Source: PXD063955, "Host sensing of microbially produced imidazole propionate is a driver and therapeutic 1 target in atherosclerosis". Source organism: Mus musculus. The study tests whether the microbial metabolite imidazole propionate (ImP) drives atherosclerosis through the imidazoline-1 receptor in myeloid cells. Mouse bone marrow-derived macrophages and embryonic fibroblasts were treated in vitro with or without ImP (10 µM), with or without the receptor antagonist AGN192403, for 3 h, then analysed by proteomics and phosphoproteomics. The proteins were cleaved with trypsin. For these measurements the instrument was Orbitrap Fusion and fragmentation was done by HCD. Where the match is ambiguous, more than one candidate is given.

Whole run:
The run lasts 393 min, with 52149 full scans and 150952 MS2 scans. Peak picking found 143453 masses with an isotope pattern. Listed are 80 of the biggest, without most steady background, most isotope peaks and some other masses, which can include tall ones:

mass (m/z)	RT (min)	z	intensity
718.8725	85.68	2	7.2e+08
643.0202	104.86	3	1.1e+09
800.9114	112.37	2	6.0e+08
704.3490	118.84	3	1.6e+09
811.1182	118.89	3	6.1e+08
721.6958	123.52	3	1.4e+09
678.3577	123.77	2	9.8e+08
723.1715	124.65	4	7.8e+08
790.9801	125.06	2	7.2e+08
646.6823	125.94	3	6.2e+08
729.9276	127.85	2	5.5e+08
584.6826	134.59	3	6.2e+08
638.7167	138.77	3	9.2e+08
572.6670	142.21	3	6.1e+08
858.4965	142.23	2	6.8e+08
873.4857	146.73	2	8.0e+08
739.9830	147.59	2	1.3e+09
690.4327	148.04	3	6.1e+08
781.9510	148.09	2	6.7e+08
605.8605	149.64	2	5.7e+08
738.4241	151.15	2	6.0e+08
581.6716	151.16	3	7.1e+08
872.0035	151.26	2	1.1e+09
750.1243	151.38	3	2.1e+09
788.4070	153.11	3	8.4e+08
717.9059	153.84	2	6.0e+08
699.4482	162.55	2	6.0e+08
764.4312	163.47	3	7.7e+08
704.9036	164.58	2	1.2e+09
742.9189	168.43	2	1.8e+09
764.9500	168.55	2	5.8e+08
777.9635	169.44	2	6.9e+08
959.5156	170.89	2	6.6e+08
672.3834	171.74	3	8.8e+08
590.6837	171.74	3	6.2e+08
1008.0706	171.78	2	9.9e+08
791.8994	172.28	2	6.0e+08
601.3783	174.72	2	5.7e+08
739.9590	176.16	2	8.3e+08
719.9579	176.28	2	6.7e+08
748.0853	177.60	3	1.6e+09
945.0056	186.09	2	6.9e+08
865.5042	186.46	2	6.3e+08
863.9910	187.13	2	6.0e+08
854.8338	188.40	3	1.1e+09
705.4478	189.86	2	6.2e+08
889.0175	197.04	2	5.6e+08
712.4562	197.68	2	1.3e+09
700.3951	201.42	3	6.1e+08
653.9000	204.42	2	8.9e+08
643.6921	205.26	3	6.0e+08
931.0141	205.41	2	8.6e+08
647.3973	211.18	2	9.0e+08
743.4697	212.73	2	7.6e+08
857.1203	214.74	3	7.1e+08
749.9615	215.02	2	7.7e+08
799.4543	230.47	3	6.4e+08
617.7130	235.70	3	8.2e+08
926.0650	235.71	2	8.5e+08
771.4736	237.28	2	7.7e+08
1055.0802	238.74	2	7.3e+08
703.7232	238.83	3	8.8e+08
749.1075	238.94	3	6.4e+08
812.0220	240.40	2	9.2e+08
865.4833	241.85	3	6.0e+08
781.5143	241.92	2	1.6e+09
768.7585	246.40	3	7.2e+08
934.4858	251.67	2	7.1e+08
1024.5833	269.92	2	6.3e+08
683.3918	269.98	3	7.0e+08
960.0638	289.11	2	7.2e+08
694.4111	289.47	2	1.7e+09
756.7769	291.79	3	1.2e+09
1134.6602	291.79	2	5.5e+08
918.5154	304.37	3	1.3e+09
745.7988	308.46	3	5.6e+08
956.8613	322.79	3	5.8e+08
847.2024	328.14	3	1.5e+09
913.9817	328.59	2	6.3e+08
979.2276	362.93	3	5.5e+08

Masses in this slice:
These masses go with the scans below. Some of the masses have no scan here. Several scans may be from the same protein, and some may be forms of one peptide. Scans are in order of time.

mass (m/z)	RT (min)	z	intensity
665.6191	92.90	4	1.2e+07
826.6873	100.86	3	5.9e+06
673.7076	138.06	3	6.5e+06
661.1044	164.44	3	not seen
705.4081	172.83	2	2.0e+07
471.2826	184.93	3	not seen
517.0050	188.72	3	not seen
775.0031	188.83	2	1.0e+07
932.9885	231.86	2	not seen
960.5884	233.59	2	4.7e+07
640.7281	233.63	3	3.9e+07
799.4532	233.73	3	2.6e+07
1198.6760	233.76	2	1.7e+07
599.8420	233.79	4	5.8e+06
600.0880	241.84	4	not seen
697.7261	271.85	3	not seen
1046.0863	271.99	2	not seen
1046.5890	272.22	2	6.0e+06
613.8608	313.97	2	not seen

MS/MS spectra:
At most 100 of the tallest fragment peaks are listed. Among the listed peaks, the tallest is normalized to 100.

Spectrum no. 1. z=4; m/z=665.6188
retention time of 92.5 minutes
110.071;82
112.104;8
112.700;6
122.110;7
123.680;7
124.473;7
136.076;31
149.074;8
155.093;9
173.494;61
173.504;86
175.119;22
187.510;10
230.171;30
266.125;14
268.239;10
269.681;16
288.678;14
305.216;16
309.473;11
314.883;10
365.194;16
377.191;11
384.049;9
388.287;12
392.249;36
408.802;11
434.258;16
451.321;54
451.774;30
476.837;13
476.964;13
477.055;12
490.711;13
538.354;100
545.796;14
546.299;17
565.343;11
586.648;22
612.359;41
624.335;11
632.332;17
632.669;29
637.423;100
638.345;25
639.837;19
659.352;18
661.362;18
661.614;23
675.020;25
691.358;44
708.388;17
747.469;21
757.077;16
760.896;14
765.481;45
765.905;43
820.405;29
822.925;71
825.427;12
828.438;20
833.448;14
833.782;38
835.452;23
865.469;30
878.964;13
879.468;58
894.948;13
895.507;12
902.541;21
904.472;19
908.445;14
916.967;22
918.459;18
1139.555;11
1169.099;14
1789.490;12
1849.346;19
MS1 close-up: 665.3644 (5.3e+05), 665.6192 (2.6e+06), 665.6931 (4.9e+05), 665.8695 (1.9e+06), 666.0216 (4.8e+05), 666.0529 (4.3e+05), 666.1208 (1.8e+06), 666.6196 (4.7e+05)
Sequences that fit:
- (tmtpro)-SPSDEYK(tmtpro)DNLHQVSK(tmtpro) - very strong
Protein: mRNA turnover protein 4 homolog (Mrto4, Q9D0I8)
Peaks accounted for: y3 = 637.423; y2 = 538.354; immonium H = 110.071; b9 2+ = 822.925; b10 2+ = 879.468; y1 = 451.321; y4 = 765.481; b4 = 691.358; b8 2+ = 765.905; b1 = 392.249; immonium Y = 136.076; y5 2+ = 451.774; b11 3+ isotope = 632.669; b5 = 820.405; b12 3+ = 675.020; precursor-NH3 4+ isotope = 661.614; y4-H2O = 747.469; y5 = 902.541; precursor-NH3 4+ = 661.362; b7 2+ = 708.388; b11 3+ = 632.332; tag ion = 305.216; y2 2+ = 269.681; int NLH = 365.194; int HQ = 266.125; y7 2+ = 565.343

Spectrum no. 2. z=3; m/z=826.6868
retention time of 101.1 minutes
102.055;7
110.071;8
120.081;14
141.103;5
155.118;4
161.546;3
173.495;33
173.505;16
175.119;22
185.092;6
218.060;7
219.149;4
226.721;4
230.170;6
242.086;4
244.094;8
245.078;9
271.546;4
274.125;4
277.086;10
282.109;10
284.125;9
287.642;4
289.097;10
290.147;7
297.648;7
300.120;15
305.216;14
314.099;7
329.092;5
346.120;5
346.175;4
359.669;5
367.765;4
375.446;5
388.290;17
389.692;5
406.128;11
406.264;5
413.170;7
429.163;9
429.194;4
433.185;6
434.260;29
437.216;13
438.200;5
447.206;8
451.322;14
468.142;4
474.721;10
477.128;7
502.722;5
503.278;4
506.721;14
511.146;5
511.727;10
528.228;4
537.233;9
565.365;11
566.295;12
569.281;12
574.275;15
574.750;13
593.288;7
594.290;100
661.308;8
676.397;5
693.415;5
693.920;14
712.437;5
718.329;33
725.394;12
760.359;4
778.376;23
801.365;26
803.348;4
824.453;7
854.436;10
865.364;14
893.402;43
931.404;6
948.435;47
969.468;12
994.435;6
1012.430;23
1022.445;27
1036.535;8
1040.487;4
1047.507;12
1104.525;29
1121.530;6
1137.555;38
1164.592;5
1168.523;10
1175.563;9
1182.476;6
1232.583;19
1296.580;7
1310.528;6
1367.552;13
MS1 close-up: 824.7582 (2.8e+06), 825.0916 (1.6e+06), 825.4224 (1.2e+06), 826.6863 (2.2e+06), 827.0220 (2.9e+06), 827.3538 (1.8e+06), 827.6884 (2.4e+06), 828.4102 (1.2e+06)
Sequences that fit:
- (tmtpro)-EC(cam)PSDEC(cam)GAGVFM(ox)GSHFDR - very strong
Protein: Ubiquitin-ribosomal protein eS31 fusion protein (Rps27a, P62983)
Peaks accounted for: b2 = 594.290; y8-CH4SO = 948.435; b5 = 893.402; y6 = 718.329; y10-CH4SO = 1104.525; b1 = 434.260; b6 = 1022.445; y7-CH4SO = 801.365; b4 = 778.376; y8 = 1012.430; y1 = 175.119; y12-CH4SO = 1232.583; int PSD = 300.120; y4 = 574.275; y7 = 865.364; y8 2+ = 506.721; tag ion = 305.216; immonium F = 120.081; y3 = 437.216; b10 = 1367.552; a2 = 566.295; y9-CH4SO = 1047.507; y8-CH4SO 2+ = 474.721; y10 = 1168.523; int C(cam)GA = 289.097; int PSD-H2O = 282.109; int DE = 245.078; int PSDE = 429.163; y11-CH4SO = 1175.563; immonium H = 110.071; y5 = 661.308; y2 = 290.147; immonium E = 102.055; y12 = 1296.580; int C(cam)G = 218.060; b7 = 1182.476; b9 = 1310.528; int PS = 185.092; y7 2+ = 433.185; a1 = 406.264; int C(cam)GAG = 346.120; y6 2+ = 359.669; b4-H2O = 760.359; y4 2+ = 287.642

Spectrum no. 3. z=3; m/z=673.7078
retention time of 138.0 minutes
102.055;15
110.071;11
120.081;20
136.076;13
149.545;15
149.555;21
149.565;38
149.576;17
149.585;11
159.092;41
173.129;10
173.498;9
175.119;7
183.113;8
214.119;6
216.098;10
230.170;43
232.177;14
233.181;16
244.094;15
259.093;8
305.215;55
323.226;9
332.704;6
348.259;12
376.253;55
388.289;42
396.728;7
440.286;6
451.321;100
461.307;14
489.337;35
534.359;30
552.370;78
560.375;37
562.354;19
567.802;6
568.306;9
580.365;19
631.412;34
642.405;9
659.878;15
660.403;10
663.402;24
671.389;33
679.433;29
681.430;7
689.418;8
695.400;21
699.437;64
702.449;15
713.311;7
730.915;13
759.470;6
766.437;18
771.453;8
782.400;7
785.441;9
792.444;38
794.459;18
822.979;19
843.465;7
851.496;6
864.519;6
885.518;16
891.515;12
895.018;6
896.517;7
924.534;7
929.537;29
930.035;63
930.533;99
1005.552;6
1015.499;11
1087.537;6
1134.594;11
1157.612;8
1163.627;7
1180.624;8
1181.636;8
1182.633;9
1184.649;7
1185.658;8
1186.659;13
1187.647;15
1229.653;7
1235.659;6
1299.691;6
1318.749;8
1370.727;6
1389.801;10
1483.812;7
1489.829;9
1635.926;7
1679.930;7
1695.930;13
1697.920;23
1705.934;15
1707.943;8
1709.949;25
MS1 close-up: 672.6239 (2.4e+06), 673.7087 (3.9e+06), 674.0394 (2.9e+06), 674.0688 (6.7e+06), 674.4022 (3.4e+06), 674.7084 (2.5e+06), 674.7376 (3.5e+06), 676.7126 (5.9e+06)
Sequences that fit:
- TK(tmtpro)EEVNEWFTK(tmtpro) - very strong
Protein: mRNA turnover protein 4 homolog (Mrto4, Q9D0I8)
Peaks accounted for: y1 = 451.321; y2 = 552.370; y3 = 699.437; tag ion = 305.215; immonium W = 159.092; b4 = 792.444; b2 = 534.359; b3 = 663.402; immonium F = 120.081; y4 = 885.518; immonium E = 102.055; b5 = 891.515; b7 = 1134.594; b4 2+ = 396.728; y3-H2O = 681.430; b6 = 1005.552; b7 2+ = 567.802

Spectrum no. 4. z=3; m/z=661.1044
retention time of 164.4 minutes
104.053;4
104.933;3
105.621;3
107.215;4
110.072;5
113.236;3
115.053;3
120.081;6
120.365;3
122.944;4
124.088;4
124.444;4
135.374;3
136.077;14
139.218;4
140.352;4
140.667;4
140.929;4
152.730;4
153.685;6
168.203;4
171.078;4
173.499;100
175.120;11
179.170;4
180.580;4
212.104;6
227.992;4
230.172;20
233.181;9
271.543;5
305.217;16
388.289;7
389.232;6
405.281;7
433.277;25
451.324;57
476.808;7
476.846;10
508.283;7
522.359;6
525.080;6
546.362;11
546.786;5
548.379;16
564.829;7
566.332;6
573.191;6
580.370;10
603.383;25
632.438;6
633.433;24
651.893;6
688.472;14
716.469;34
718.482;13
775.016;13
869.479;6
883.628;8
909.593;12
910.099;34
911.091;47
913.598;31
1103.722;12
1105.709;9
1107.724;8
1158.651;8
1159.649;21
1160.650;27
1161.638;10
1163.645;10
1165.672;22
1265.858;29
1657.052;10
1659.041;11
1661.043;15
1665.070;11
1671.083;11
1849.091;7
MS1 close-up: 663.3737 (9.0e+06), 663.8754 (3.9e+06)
Sequences that fit:
- (tmtpro)-QLGLPTALK(tmtpro)K(tmtpro) - very strong
Protein: mRNA turnover protein 4 homolog (Mrto4, Q9D0I8)
Peaks accounted for: y1 = 451.324; b4 = 716.469; y6 = 1265.858; b1 = 433.277; b3 = 603.383; y6 2+ = 633.433; tag ion = 305.217; a4 = 688.472; y8 2+ = 718.482; b2 = 546.362; y2 = 883.628; a1 = 405.281

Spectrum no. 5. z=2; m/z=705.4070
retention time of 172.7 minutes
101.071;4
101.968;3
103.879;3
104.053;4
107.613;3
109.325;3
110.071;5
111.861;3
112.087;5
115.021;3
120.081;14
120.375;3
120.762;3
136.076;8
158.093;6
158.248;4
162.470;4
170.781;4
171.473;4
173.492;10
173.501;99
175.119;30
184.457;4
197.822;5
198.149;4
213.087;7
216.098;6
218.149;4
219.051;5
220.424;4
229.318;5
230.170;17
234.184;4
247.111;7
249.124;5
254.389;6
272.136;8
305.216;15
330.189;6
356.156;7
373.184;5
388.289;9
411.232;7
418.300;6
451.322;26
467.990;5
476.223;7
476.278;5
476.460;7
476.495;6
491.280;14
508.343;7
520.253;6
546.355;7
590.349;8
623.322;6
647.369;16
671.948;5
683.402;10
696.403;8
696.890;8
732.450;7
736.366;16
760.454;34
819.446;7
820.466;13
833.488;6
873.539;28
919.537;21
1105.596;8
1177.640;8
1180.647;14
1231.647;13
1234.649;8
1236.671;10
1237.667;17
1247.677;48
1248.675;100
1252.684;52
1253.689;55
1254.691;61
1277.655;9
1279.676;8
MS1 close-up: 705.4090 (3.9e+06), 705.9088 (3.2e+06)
Sequences that fit:
- (tmtpro)-GEVGLLFTNR - very strong
Protein: mRNA turnover protein 4 homolog (Mrto4, Q9D0I8)
Peaks accounted for: b5 = 760.454; y1 = 175.119; b6 = 873.539; y8 = 919.537; b4 = 647.369; tag ion = 305.216; b2 = 491.280; immonium F = 120.081; y7 = 820.466; precursor-NH3 2+ = 696.890; precursor-H2O 2+ = 696.403; b3 = 590.349; y2-NH3 = 272.136; y4-NH3 = 520.253; y1-NH3 = 158.093; y3-NH3 = 373.184; immonium R-NH3 = 112.087

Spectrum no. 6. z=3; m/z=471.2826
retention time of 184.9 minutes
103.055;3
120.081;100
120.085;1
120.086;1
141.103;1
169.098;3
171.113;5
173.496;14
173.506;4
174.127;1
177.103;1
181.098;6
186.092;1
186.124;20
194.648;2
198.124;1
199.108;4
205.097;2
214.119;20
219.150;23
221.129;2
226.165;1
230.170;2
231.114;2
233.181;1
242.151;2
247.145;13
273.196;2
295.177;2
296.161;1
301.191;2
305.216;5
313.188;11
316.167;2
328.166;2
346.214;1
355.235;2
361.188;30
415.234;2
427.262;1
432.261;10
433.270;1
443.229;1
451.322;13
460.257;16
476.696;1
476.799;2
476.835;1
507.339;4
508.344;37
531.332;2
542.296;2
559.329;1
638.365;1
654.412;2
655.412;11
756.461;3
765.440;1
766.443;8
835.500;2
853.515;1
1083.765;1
Sequences that fit:
- FVNVVPTFGK(tmtpro) - very strong
Protein: Ubiquitin-like FUBI-ribosomal protein eS30 fusion protein (Fau, P62862)
Peaks accounted for: immonium F = 120.081; y2 = 508.344; b3 = 361.188; a2 = 219.150; int VN = 214.119; int VN-CO = 186.124; b4 = 460.257; b2 = 247.145; y1 = 451.322; y3 = 655.412; int VNV = 313.188; a4 = 432.261; int PT-H2O = 181.098; tag ion = 305.216; int PT-CO = 171.113; int PT = 199.108; y4 = 756.461; b5-NH3 = 542.296; int FG = 205.097; a5 = 531.332; y5-H2O = 835.500; y6 2+ = 476.799; y5 = 853.515; b5 = 559.329; int FG-CO = 177.103; b4-NH3 = 443.229; y1 2+ = 226.165; b6-H2O = 638.365; y5 2+ = 427.262

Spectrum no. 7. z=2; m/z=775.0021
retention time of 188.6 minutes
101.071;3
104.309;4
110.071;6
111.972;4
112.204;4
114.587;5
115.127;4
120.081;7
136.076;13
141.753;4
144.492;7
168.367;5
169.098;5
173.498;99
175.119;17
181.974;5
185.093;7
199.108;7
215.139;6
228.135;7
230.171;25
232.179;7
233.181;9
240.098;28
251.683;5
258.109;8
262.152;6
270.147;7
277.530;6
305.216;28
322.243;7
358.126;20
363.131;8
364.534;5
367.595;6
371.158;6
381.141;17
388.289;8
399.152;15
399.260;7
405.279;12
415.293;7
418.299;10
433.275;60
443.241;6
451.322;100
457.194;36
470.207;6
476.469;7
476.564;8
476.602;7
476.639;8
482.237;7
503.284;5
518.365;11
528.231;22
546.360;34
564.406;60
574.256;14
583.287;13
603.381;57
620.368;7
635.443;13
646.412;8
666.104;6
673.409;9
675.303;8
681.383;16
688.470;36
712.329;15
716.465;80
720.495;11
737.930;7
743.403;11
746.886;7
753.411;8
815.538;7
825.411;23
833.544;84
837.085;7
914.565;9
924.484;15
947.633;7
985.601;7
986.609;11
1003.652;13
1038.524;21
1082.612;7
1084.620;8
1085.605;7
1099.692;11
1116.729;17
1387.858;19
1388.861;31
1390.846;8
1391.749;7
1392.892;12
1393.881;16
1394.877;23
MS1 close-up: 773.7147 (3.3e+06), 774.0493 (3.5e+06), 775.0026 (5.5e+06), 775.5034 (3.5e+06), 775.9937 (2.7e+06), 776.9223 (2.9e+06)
Compared with scan 4, the neutral mass is about 432.30 Da lighter. Shared peaks include that scan's b1, b2, b3, b4 and y1. Moved by the same mass: that scan's y6 to 833.544 (y5 here).
Sequences that fit:
- (tmtpro)-QLGLPTALK(tmtpro) - very strong
Protein: mRNA turnover protein 4 homolog (Mrto4, Q9D0I8)
Peaks accounted for: y1 = 451.322; y5 = 833.544; b4 = 716.465; b1 = 433.275; y2 = 564.406; b3 = 603.381; a4 = 688.470; b2 = 546.360; tag ion = 305.216; y8 = 1116.729; y7 = 1003.652; y3 = 635.443; a1 = 405.279; a2 = 518.365; b6 = 914.565; b7 = 985.601; int PTA = 270.147; y5-H2O = 815.538; immonium Q = 101.071

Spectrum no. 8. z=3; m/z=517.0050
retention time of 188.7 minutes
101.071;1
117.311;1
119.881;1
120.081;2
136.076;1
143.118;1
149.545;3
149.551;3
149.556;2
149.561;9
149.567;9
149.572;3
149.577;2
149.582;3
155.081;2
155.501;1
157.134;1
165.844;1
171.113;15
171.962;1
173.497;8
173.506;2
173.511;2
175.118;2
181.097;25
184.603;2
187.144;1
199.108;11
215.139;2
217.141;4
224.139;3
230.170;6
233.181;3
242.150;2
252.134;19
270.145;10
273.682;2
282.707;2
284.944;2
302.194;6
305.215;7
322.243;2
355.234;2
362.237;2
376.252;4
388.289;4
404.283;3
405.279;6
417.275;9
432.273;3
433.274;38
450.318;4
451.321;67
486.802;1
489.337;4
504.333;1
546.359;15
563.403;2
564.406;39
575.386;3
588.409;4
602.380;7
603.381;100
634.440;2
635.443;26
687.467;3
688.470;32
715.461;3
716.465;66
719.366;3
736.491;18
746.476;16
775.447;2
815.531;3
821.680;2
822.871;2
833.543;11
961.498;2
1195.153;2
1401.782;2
Same neutral mass as scan 7, in a different charge state and at about the same time. The peaks in common include that scan's b1, b2, b3, b4, y1, y2, y3 and y5.
Sequences that fit:
- (tmtpro)-QLGLPTALK(tmtpro) - very strong
Protein: mRNA turnover protein 4 homolog (Mrto4, Q9D0I8)
Peaks accounted for: b3 = 603.381; y1 = 451.321; b4 = 716.465; y2 = 564.406; b1 = 433.274; a4 = 688.470; y3 = 635.443; int PT-H2O = 181.097; int PTA-H2O = 252.134; y4 = 736.491; int LG = 171.113; b2 = 546.359; int PT = 199.108; y5 = 833.543; int PTA = 270.145; y5 2+ = 417.275; tag ion = 305.215; a1 = 405.279; a3 = 575.386; y5-H2O = 815.531; y2 2+ = 282.707; immonium Q = 101.071; int LG-CO = 143.118

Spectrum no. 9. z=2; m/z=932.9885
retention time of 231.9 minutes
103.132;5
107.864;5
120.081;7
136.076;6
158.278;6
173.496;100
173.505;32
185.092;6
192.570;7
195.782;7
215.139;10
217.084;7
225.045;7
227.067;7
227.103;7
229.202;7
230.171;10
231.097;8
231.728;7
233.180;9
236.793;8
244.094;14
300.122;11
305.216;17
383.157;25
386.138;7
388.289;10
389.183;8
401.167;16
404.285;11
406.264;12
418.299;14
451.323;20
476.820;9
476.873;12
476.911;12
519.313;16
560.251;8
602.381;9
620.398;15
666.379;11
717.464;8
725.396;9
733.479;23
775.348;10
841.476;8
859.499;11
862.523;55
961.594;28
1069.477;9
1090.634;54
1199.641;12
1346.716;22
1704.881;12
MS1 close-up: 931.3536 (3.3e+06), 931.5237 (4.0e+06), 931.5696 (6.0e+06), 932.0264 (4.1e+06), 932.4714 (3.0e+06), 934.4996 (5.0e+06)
Sequences that fit:
- (tmtpro)-TITLEVEPSDTIEN - strong
Protein: Ubiquitin-ribosomal protein eS31 fusion protein (Rps27a, P62983) (or a close relative)
Peaks accounted for: b5 = 862.523; b7 = 1090.634; b6 = 961.594; b4 = 733.479; tag ion = 305.216; int PSDT = 401.167; b3 = 620.398; y2-H2O = 244.094; b1 = 406.264; int PSD = 300.122; y7 = 775.348; b3-H2O = 602.381

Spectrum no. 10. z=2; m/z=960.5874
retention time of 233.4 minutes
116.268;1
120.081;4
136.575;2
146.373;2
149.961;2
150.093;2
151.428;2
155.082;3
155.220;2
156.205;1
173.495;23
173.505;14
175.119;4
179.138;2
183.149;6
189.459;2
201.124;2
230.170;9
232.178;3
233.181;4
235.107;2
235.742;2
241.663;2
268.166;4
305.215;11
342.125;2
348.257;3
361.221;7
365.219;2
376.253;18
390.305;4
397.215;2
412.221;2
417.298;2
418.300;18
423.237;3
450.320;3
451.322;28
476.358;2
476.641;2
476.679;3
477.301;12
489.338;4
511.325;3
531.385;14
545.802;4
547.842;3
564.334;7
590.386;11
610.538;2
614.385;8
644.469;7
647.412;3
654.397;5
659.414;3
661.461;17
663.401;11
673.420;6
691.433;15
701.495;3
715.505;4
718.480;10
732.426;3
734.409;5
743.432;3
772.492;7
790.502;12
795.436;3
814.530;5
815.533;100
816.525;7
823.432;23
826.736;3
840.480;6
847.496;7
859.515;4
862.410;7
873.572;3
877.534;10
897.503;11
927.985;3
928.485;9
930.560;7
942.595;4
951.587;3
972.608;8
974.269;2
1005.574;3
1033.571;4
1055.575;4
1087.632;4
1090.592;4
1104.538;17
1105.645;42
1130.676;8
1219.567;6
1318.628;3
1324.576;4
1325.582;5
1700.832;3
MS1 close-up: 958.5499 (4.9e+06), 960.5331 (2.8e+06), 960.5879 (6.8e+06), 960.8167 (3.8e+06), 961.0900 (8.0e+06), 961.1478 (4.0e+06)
Sequences that fit:
- (tmtpro)-ATLTVSLDPGPLK(tmtpro) - very strong
Protein: mRNA turnover protein 4 homolog (Mrto4, Q9D0I8)
Peaks accounted for: y5 = 815.533; b8 = 1105.645; y1 = 451.322; b1 = 376.253; y3 = 661.461; b4 = 691.433; b5 = 790.502; b2 = 477.301; tag ion = 305.215; b3 = 590.386; y4 = 718.480; b6 = 877.534; y8 = 1130.676; b7-H2O = 972.608; y6 = 930.560; b5-H2O = 772.492; b4-H2O = 673.420; b8-H2O = 1087.632; int GPL = 268.166; b6-H2O = 859.515; a1 = 348.257; int PG = 155.082; precursor-H2O 2+ = 951.587; int PGPL = 365.219; int TV = 201.124

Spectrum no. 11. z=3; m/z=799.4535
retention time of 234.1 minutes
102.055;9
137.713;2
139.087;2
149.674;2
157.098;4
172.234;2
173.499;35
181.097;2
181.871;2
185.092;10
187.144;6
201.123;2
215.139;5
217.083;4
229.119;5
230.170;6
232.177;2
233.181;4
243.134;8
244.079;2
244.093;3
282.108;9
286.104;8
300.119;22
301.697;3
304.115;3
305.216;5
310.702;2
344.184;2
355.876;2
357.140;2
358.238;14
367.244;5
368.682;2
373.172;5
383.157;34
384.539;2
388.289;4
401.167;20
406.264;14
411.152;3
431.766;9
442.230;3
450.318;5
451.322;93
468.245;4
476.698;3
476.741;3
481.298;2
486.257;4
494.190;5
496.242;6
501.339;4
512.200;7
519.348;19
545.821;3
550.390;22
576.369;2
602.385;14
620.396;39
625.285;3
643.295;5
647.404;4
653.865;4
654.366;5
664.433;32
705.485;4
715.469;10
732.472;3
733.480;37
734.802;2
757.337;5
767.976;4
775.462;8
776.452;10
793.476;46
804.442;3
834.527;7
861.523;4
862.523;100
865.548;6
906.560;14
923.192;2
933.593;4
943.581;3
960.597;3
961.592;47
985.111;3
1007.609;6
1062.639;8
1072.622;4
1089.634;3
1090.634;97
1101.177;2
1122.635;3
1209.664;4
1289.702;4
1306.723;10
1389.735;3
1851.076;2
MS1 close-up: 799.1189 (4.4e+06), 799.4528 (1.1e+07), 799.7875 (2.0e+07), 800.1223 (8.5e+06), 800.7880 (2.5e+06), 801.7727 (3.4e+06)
Relative to scan 9, this peptide measures about 531.38 Da heavier. The peaks in common include scan 9's b1, b3, b4, b5, b6 and b7. Shifted by that mass: that scan's y7 to 1306.723 (y9 here).
Sequences that fit:
- (tmtpro)-TITLEVEPSDTIENVK(tmtpro) - very strong
Protein: Ubiquitin-ribosomal protein eS31 fusion protein (Rps27a, P62983) (or a close relative)
Peaks accounted for: b5 = 862.523; b7 = 1090.634; y1 = 451.322; b6 = 961.592; y4 = 793.476; b3 = 620.396; b4 = 733.480; y3 = 664.433; int PSD = 300.119; y2 = 550.390; int PSDT = 401.167; b2 = 519.348; y5 = 906.560; b3-H2O = 602.385; b1 = 406.264; y4-NH3 = 776.452; y9 = 1306.723; int PS = 185.092; b4-H2O = 715.469; int PSD-H2O = 282.108; immonium E = 102.055; y4-H2O = 775.462; a7 = 1062.639; int LE = 243.134; int SDT-H2O = 286.104; a5 = 834.527; int IT-CO = 187.144; y6 = 1007.609; int PSDTIE = 643.295; int IT = 215.139; tag ion = 305.216; int EV = 229.119; y9 2+ isotope = 654.366; a6 = 933.593; y8 = 1209.664; int DT = 217.083; a4 = 705.485; y3-NH3 = 647.404; y9-NH3 = 1289.702; y9 2+ = 653.865; b7-H2O = 1072.622; int PS-CO = 157.098; b2-H2O = 501.339; b10 = 1389.735; int SDT = 304.115; int EN = 244.093; y7 = 1122.635; b6-H2O = 943.581; int TLE = 344.184; int EV-CO = 201.123

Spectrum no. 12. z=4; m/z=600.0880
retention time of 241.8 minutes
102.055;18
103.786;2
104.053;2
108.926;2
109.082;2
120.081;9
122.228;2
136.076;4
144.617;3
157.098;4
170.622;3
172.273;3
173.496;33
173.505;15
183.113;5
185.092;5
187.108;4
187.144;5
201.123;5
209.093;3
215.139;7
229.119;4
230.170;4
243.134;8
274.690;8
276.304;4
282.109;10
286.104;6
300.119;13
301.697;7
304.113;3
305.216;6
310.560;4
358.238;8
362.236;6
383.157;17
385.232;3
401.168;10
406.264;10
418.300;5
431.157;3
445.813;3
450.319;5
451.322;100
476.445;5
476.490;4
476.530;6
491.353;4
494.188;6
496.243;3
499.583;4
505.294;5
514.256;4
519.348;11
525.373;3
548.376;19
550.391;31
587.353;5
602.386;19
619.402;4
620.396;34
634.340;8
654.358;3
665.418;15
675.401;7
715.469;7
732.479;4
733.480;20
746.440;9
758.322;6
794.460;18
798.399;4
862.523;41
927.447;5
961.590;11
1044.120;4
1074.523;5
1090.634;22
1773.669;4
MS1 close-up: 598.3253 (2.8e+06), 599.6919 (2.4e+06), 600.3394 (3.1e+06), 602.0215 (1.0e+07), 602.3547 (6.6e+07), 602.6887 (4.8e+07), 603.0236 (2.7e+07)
Compared with scan 11, this peptide measures about 0.98 Da heavier. The peaks in common include scan 11's b2, b3, b4, b5, b6, b7, y1 and y2. Moved by the same mass, divided by the ion's charge: scan 11's y3 to 665.418, y4 to 794.460, y9 2+ to 654.358.
Sequences that fit:
- (tmtpro)-TITLEVEPSDTIEN(deam)VK(tmtpro) - very strong
Protein: Ubiquitin-ribosomal protein eS31 fusion protein (Rps27a, P62983) (or a close relative)
Peaks accounted for: y1 = 451.322; b5 = 862.523; b3 = 620.396; y2 = 550.391; b7 = 1090.634; b4 = 733.480; b3-H2O = 602.386; y4 = 794.460; immonium E = 102.055; y3 = 665.418; int PSD = 300.119; b6 = 961.590; b2 = 519.348; int PSDT = 401.168; b1 = 406.264; int PSD-H2O = 282.109; int LE = 243.134; b4-H2O = 715.469; int IT = 215.139; int SDT-H2O = 286.104; tag ion = 305.216; int PS = 185.092; int EV-CO = 201.123; int IT-CO = 187.144; int EV = 229.119; int PS-CO = 157.098; int PSDTI = 514.256; a2 = 491.353; int SDT = 304.113; y9 2+ = 654.358

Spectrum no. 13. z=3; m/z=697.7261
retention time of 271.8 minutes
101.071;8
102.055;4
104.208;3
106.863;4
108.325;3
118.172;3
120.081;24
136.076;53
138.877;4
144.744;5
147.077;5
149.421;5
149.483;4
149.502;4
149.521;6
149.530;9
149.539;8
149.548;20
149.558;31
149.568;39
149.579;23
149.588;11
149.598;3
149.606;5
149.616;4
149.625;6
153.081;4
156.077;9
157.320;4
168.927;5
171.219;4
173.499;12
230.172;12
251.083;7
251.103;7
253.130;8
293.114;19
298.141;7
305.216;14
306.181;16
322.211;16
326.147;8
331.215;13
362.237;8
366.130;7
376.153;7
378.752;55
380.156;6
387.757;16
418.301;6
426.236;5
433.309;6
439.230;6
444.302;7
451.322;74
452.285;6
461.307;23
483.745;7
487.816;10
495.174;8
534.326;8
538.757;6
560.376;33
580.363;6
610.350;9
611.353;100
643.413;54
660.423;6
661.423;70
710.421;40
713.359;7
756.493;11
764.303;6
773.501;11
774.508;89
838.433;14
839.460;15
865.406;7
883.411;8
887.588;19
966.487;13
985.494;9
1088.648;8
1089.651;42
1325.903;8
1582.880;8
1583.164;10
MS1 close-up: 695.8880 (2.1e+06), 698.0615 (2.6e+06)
Sequences that fit:
- (tmtpro)-GVVTLLSDYEVC(cam)K(tmtpro) - very strong
Protein: mRNA turnover protein 4 homolog (Mrto4, Q9D0I8)
Peaks accounted for: y2 = 611.353; b5 = 774.508; y1 = 451.322; b4 = 661.423; b4-H2O = 643.413; immonium Y = 136.076; b8 = 1089.651; y3 = 710.421; b3 = 560.376; b2 = 461.307; b6 = 887.588; int YE = 293.114; y2 2+ = 306.181; y4 = 839.460; tag ion = 305.216; b5-H2O = 756.493; y5-NH3 = 985.494; b1 = 362.237; int SDYE = 495.174; int SDY = 366.130; a2 = 433.309; immonium E = 102.055

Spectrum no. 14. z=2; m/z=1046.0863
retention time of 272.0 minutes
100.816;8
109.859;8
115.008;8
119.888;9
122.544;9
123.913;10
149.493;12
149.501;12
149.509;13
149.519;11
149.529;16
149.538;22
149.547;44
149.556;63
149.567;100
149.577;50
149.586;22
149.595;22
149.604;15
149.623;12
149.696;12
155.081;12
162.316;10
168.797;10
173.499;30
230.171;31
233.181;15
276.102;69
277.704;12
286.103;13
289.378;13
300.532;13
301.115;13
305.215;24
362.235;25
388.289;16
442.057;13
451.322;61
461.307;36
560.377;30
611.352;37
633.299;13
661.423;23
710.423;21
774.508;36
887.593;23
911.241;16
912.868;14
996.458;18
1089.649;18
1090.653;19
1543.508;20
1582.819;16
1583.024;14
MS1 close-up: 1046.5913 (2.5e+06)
Same neutral mass as scan 13, at another charge and at about the same time. Recurring here: scan 13's b3, b4, b5, b6, b8, y1, y2 and y3.
Sequences that fit:
- (tmtpro)-GVVTLLSDYEVC(cam)K(tmtpro) - very strong
Protein: mRNA turnover protein 4 homolog (Mrto4, Q9D0I8)
Peaks accounted for: y1 = 451.322; y2 = 611.352; b2 = 461.307; b5 = 774.508; b3 = 560.377; b1 = 362.235; tag ion = 305.215; b6 = 887.593; b4 = 661.423; y3 = 710.423; b8 isotope = 1090.653; b8 = 1089.649

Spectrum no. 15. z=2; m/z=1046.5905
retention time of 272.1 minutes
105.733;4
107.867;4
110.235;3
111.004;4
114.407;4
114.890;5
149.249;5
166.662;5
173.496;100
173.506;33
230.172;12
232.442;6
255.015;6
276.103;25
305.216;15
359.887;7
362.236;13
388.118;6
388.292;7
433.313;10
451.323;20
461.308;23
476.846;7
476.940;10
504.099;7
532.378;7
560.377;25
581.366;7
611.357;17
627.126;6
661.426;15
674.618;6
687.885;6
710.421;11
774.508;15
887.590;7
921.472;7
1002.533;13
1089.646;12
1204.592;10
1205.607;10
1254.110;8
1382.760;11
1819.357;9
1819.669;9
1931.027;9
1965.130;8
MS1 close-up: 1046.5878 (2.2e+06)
Sequences that fit:
- (tmtpro)-GVVTLLSDYEVC(cam)K(tmtpro) with an M+1 precursor - very strong
Protein: mRNA turnover protein 4 homolog (Mrto4, Q9D0I8)
Peaks accounted for: b3 = 560.377; b2 = 461.308; y1 = 451.323; y2 = 611.357; b4 = 661.426; tag ion = 305.216; b5 = 774.508; y5 = 1002.533; b1 = 362.236; b8 = 1089.646; y3 = 710.421; a2 = 433.313; y7 = 1204.592; a3 = 532.378; b6 = 887.590

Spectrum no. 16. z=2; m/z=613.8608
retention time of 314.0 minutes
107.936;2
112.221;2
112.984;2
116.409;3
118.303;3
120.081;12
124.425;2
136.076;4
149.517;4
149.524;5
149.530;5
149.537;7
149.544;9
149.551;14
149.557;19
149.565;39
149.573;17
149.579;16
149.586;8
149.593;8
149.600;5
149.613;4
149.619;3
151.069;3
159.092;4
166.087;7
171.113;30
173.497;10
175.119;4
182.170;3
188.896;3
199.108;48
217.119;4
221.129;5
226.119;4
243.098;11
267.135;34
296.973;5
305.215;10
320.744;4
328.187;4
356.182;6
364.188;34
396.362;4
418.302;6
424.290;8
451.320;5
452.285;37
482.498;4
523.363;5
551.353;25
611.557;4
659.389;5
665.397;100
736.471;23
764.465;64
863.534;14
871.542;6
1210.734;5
Sequences that fit:
- (tmtpro)-FVNVVPTF - very strong
Protein: Ubiquitin-like FUBI-ribosomal protein eS30 fusion protein (Fau, P62862)
Peaks accounted for: b3 = 665.397; b4 = 764.465; int PT = 199.108; b1 = 452.285; y2 = 267.135; y3 = 364.188; int PT-CO = 171.113; b2 = 551.353; a4 = 736.471; b5 = 863.534; immonium F = 120.081; tag ion = 305.215; a1 = 424.290; y1 = 166.087; a2 = 523.363

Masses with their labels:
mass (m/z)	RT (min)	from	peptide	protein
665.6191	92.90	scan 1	(tmtpro)-SPSDEYK(tmtpro)DNLHQVSK(tmtpro)	Mrto4
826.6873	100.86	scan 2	(tmtpro)-EC(cam)PSDEC(cam)GAGVFM(ox)GSHFDR	Rps27a
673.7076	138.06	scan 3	TK(tmtpro)EEVNEWFTK(tmtpro)	Mrto4
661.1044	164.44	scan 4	(tmtpro)-QLGLPTALK(tmtpro)K(tmtpro)	Mrto4
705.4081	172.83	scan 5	(tmtpro)-GEVGLLFTNR	Mrto4
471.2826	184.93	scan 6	FVNVVPTFGK(tmtpro)	Fau
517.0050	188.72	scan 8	(tmtpro)-QLGLPTALK(tmtpro)	Mrto4
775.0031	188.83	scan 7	(tmtpro)-QLGLPTALK(tmtpro)	Mrto4
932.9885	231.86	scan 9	(tmtpro)-TITLEVEPSDTIEN	Rps27a (or a close relative)
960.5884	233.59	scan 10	(tmtpro)-ATLTVSLDPGPLK(tmtpro)	Mrto4
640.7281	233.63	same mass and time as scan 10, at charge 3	(tmtpro)-ATLTVSLDPGPLK(tmtpro)	Mrto4
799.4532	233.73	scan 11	(tmtpro)-TITLEVEPSDTIENVK(tmtpro)	Rps27a (or a close relative)
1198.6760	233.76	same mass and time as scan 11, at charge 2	(tmtpro)-TITLEVEPSDTIENVK(tmtpro)	Rps27a (or a close relative)
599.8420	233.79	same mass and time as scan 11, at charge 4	(tmtpro)-TITLEVEPSDTIENVK(tmtpro)	Rps27a (or a close relative)
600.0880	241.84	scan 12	(tmtpro)-TITLEVEPSDTIEN(deam)VK(tmtpro)	Rps27a (or a close relative)
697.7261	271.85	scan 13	(tmtpro)-GVVTLLSDYEVC(cam)K(tmtpro)	Mrto4
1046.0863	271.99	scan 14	(tmtpro)-GVVTLLSDYEVC(cam)K(tmtpro)	Mrto4
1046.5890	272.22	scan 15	(tmtpro)-GVVTLLSDYEVC(cam)K(tmtpro) with an M+1 precursor	Mrto4
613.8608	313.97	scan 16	(tmtpro)-FVNVVPTF	Fau

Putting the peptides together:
- Scans 1, 3, 4, 5, 7, 8, 10, 13, 14 and 15: 7 peptides of mRNA turnover protein 4 homolog (Mrto4, Q9D0I8). These scans cover residues 80-94, 98-118, 131-143 and 155-177 of its 239 residues.
- Scans 2, 9, 11 and 12: 3 peptides of Ubiquitin-ribosomal protein eS31 fusion protein (Rps27a, P62983). These scans cover residues 12-27 and 120-138 of its 156 residues. 2 of the peptides could also come from a close relative.
- Scans 6 and 16: 2 peptides of Ubiquitin-like FUBI-ribosomal protein eS30 fusion protein (Fau, P62862). These scans cover residues 116-125 of its 133 residues.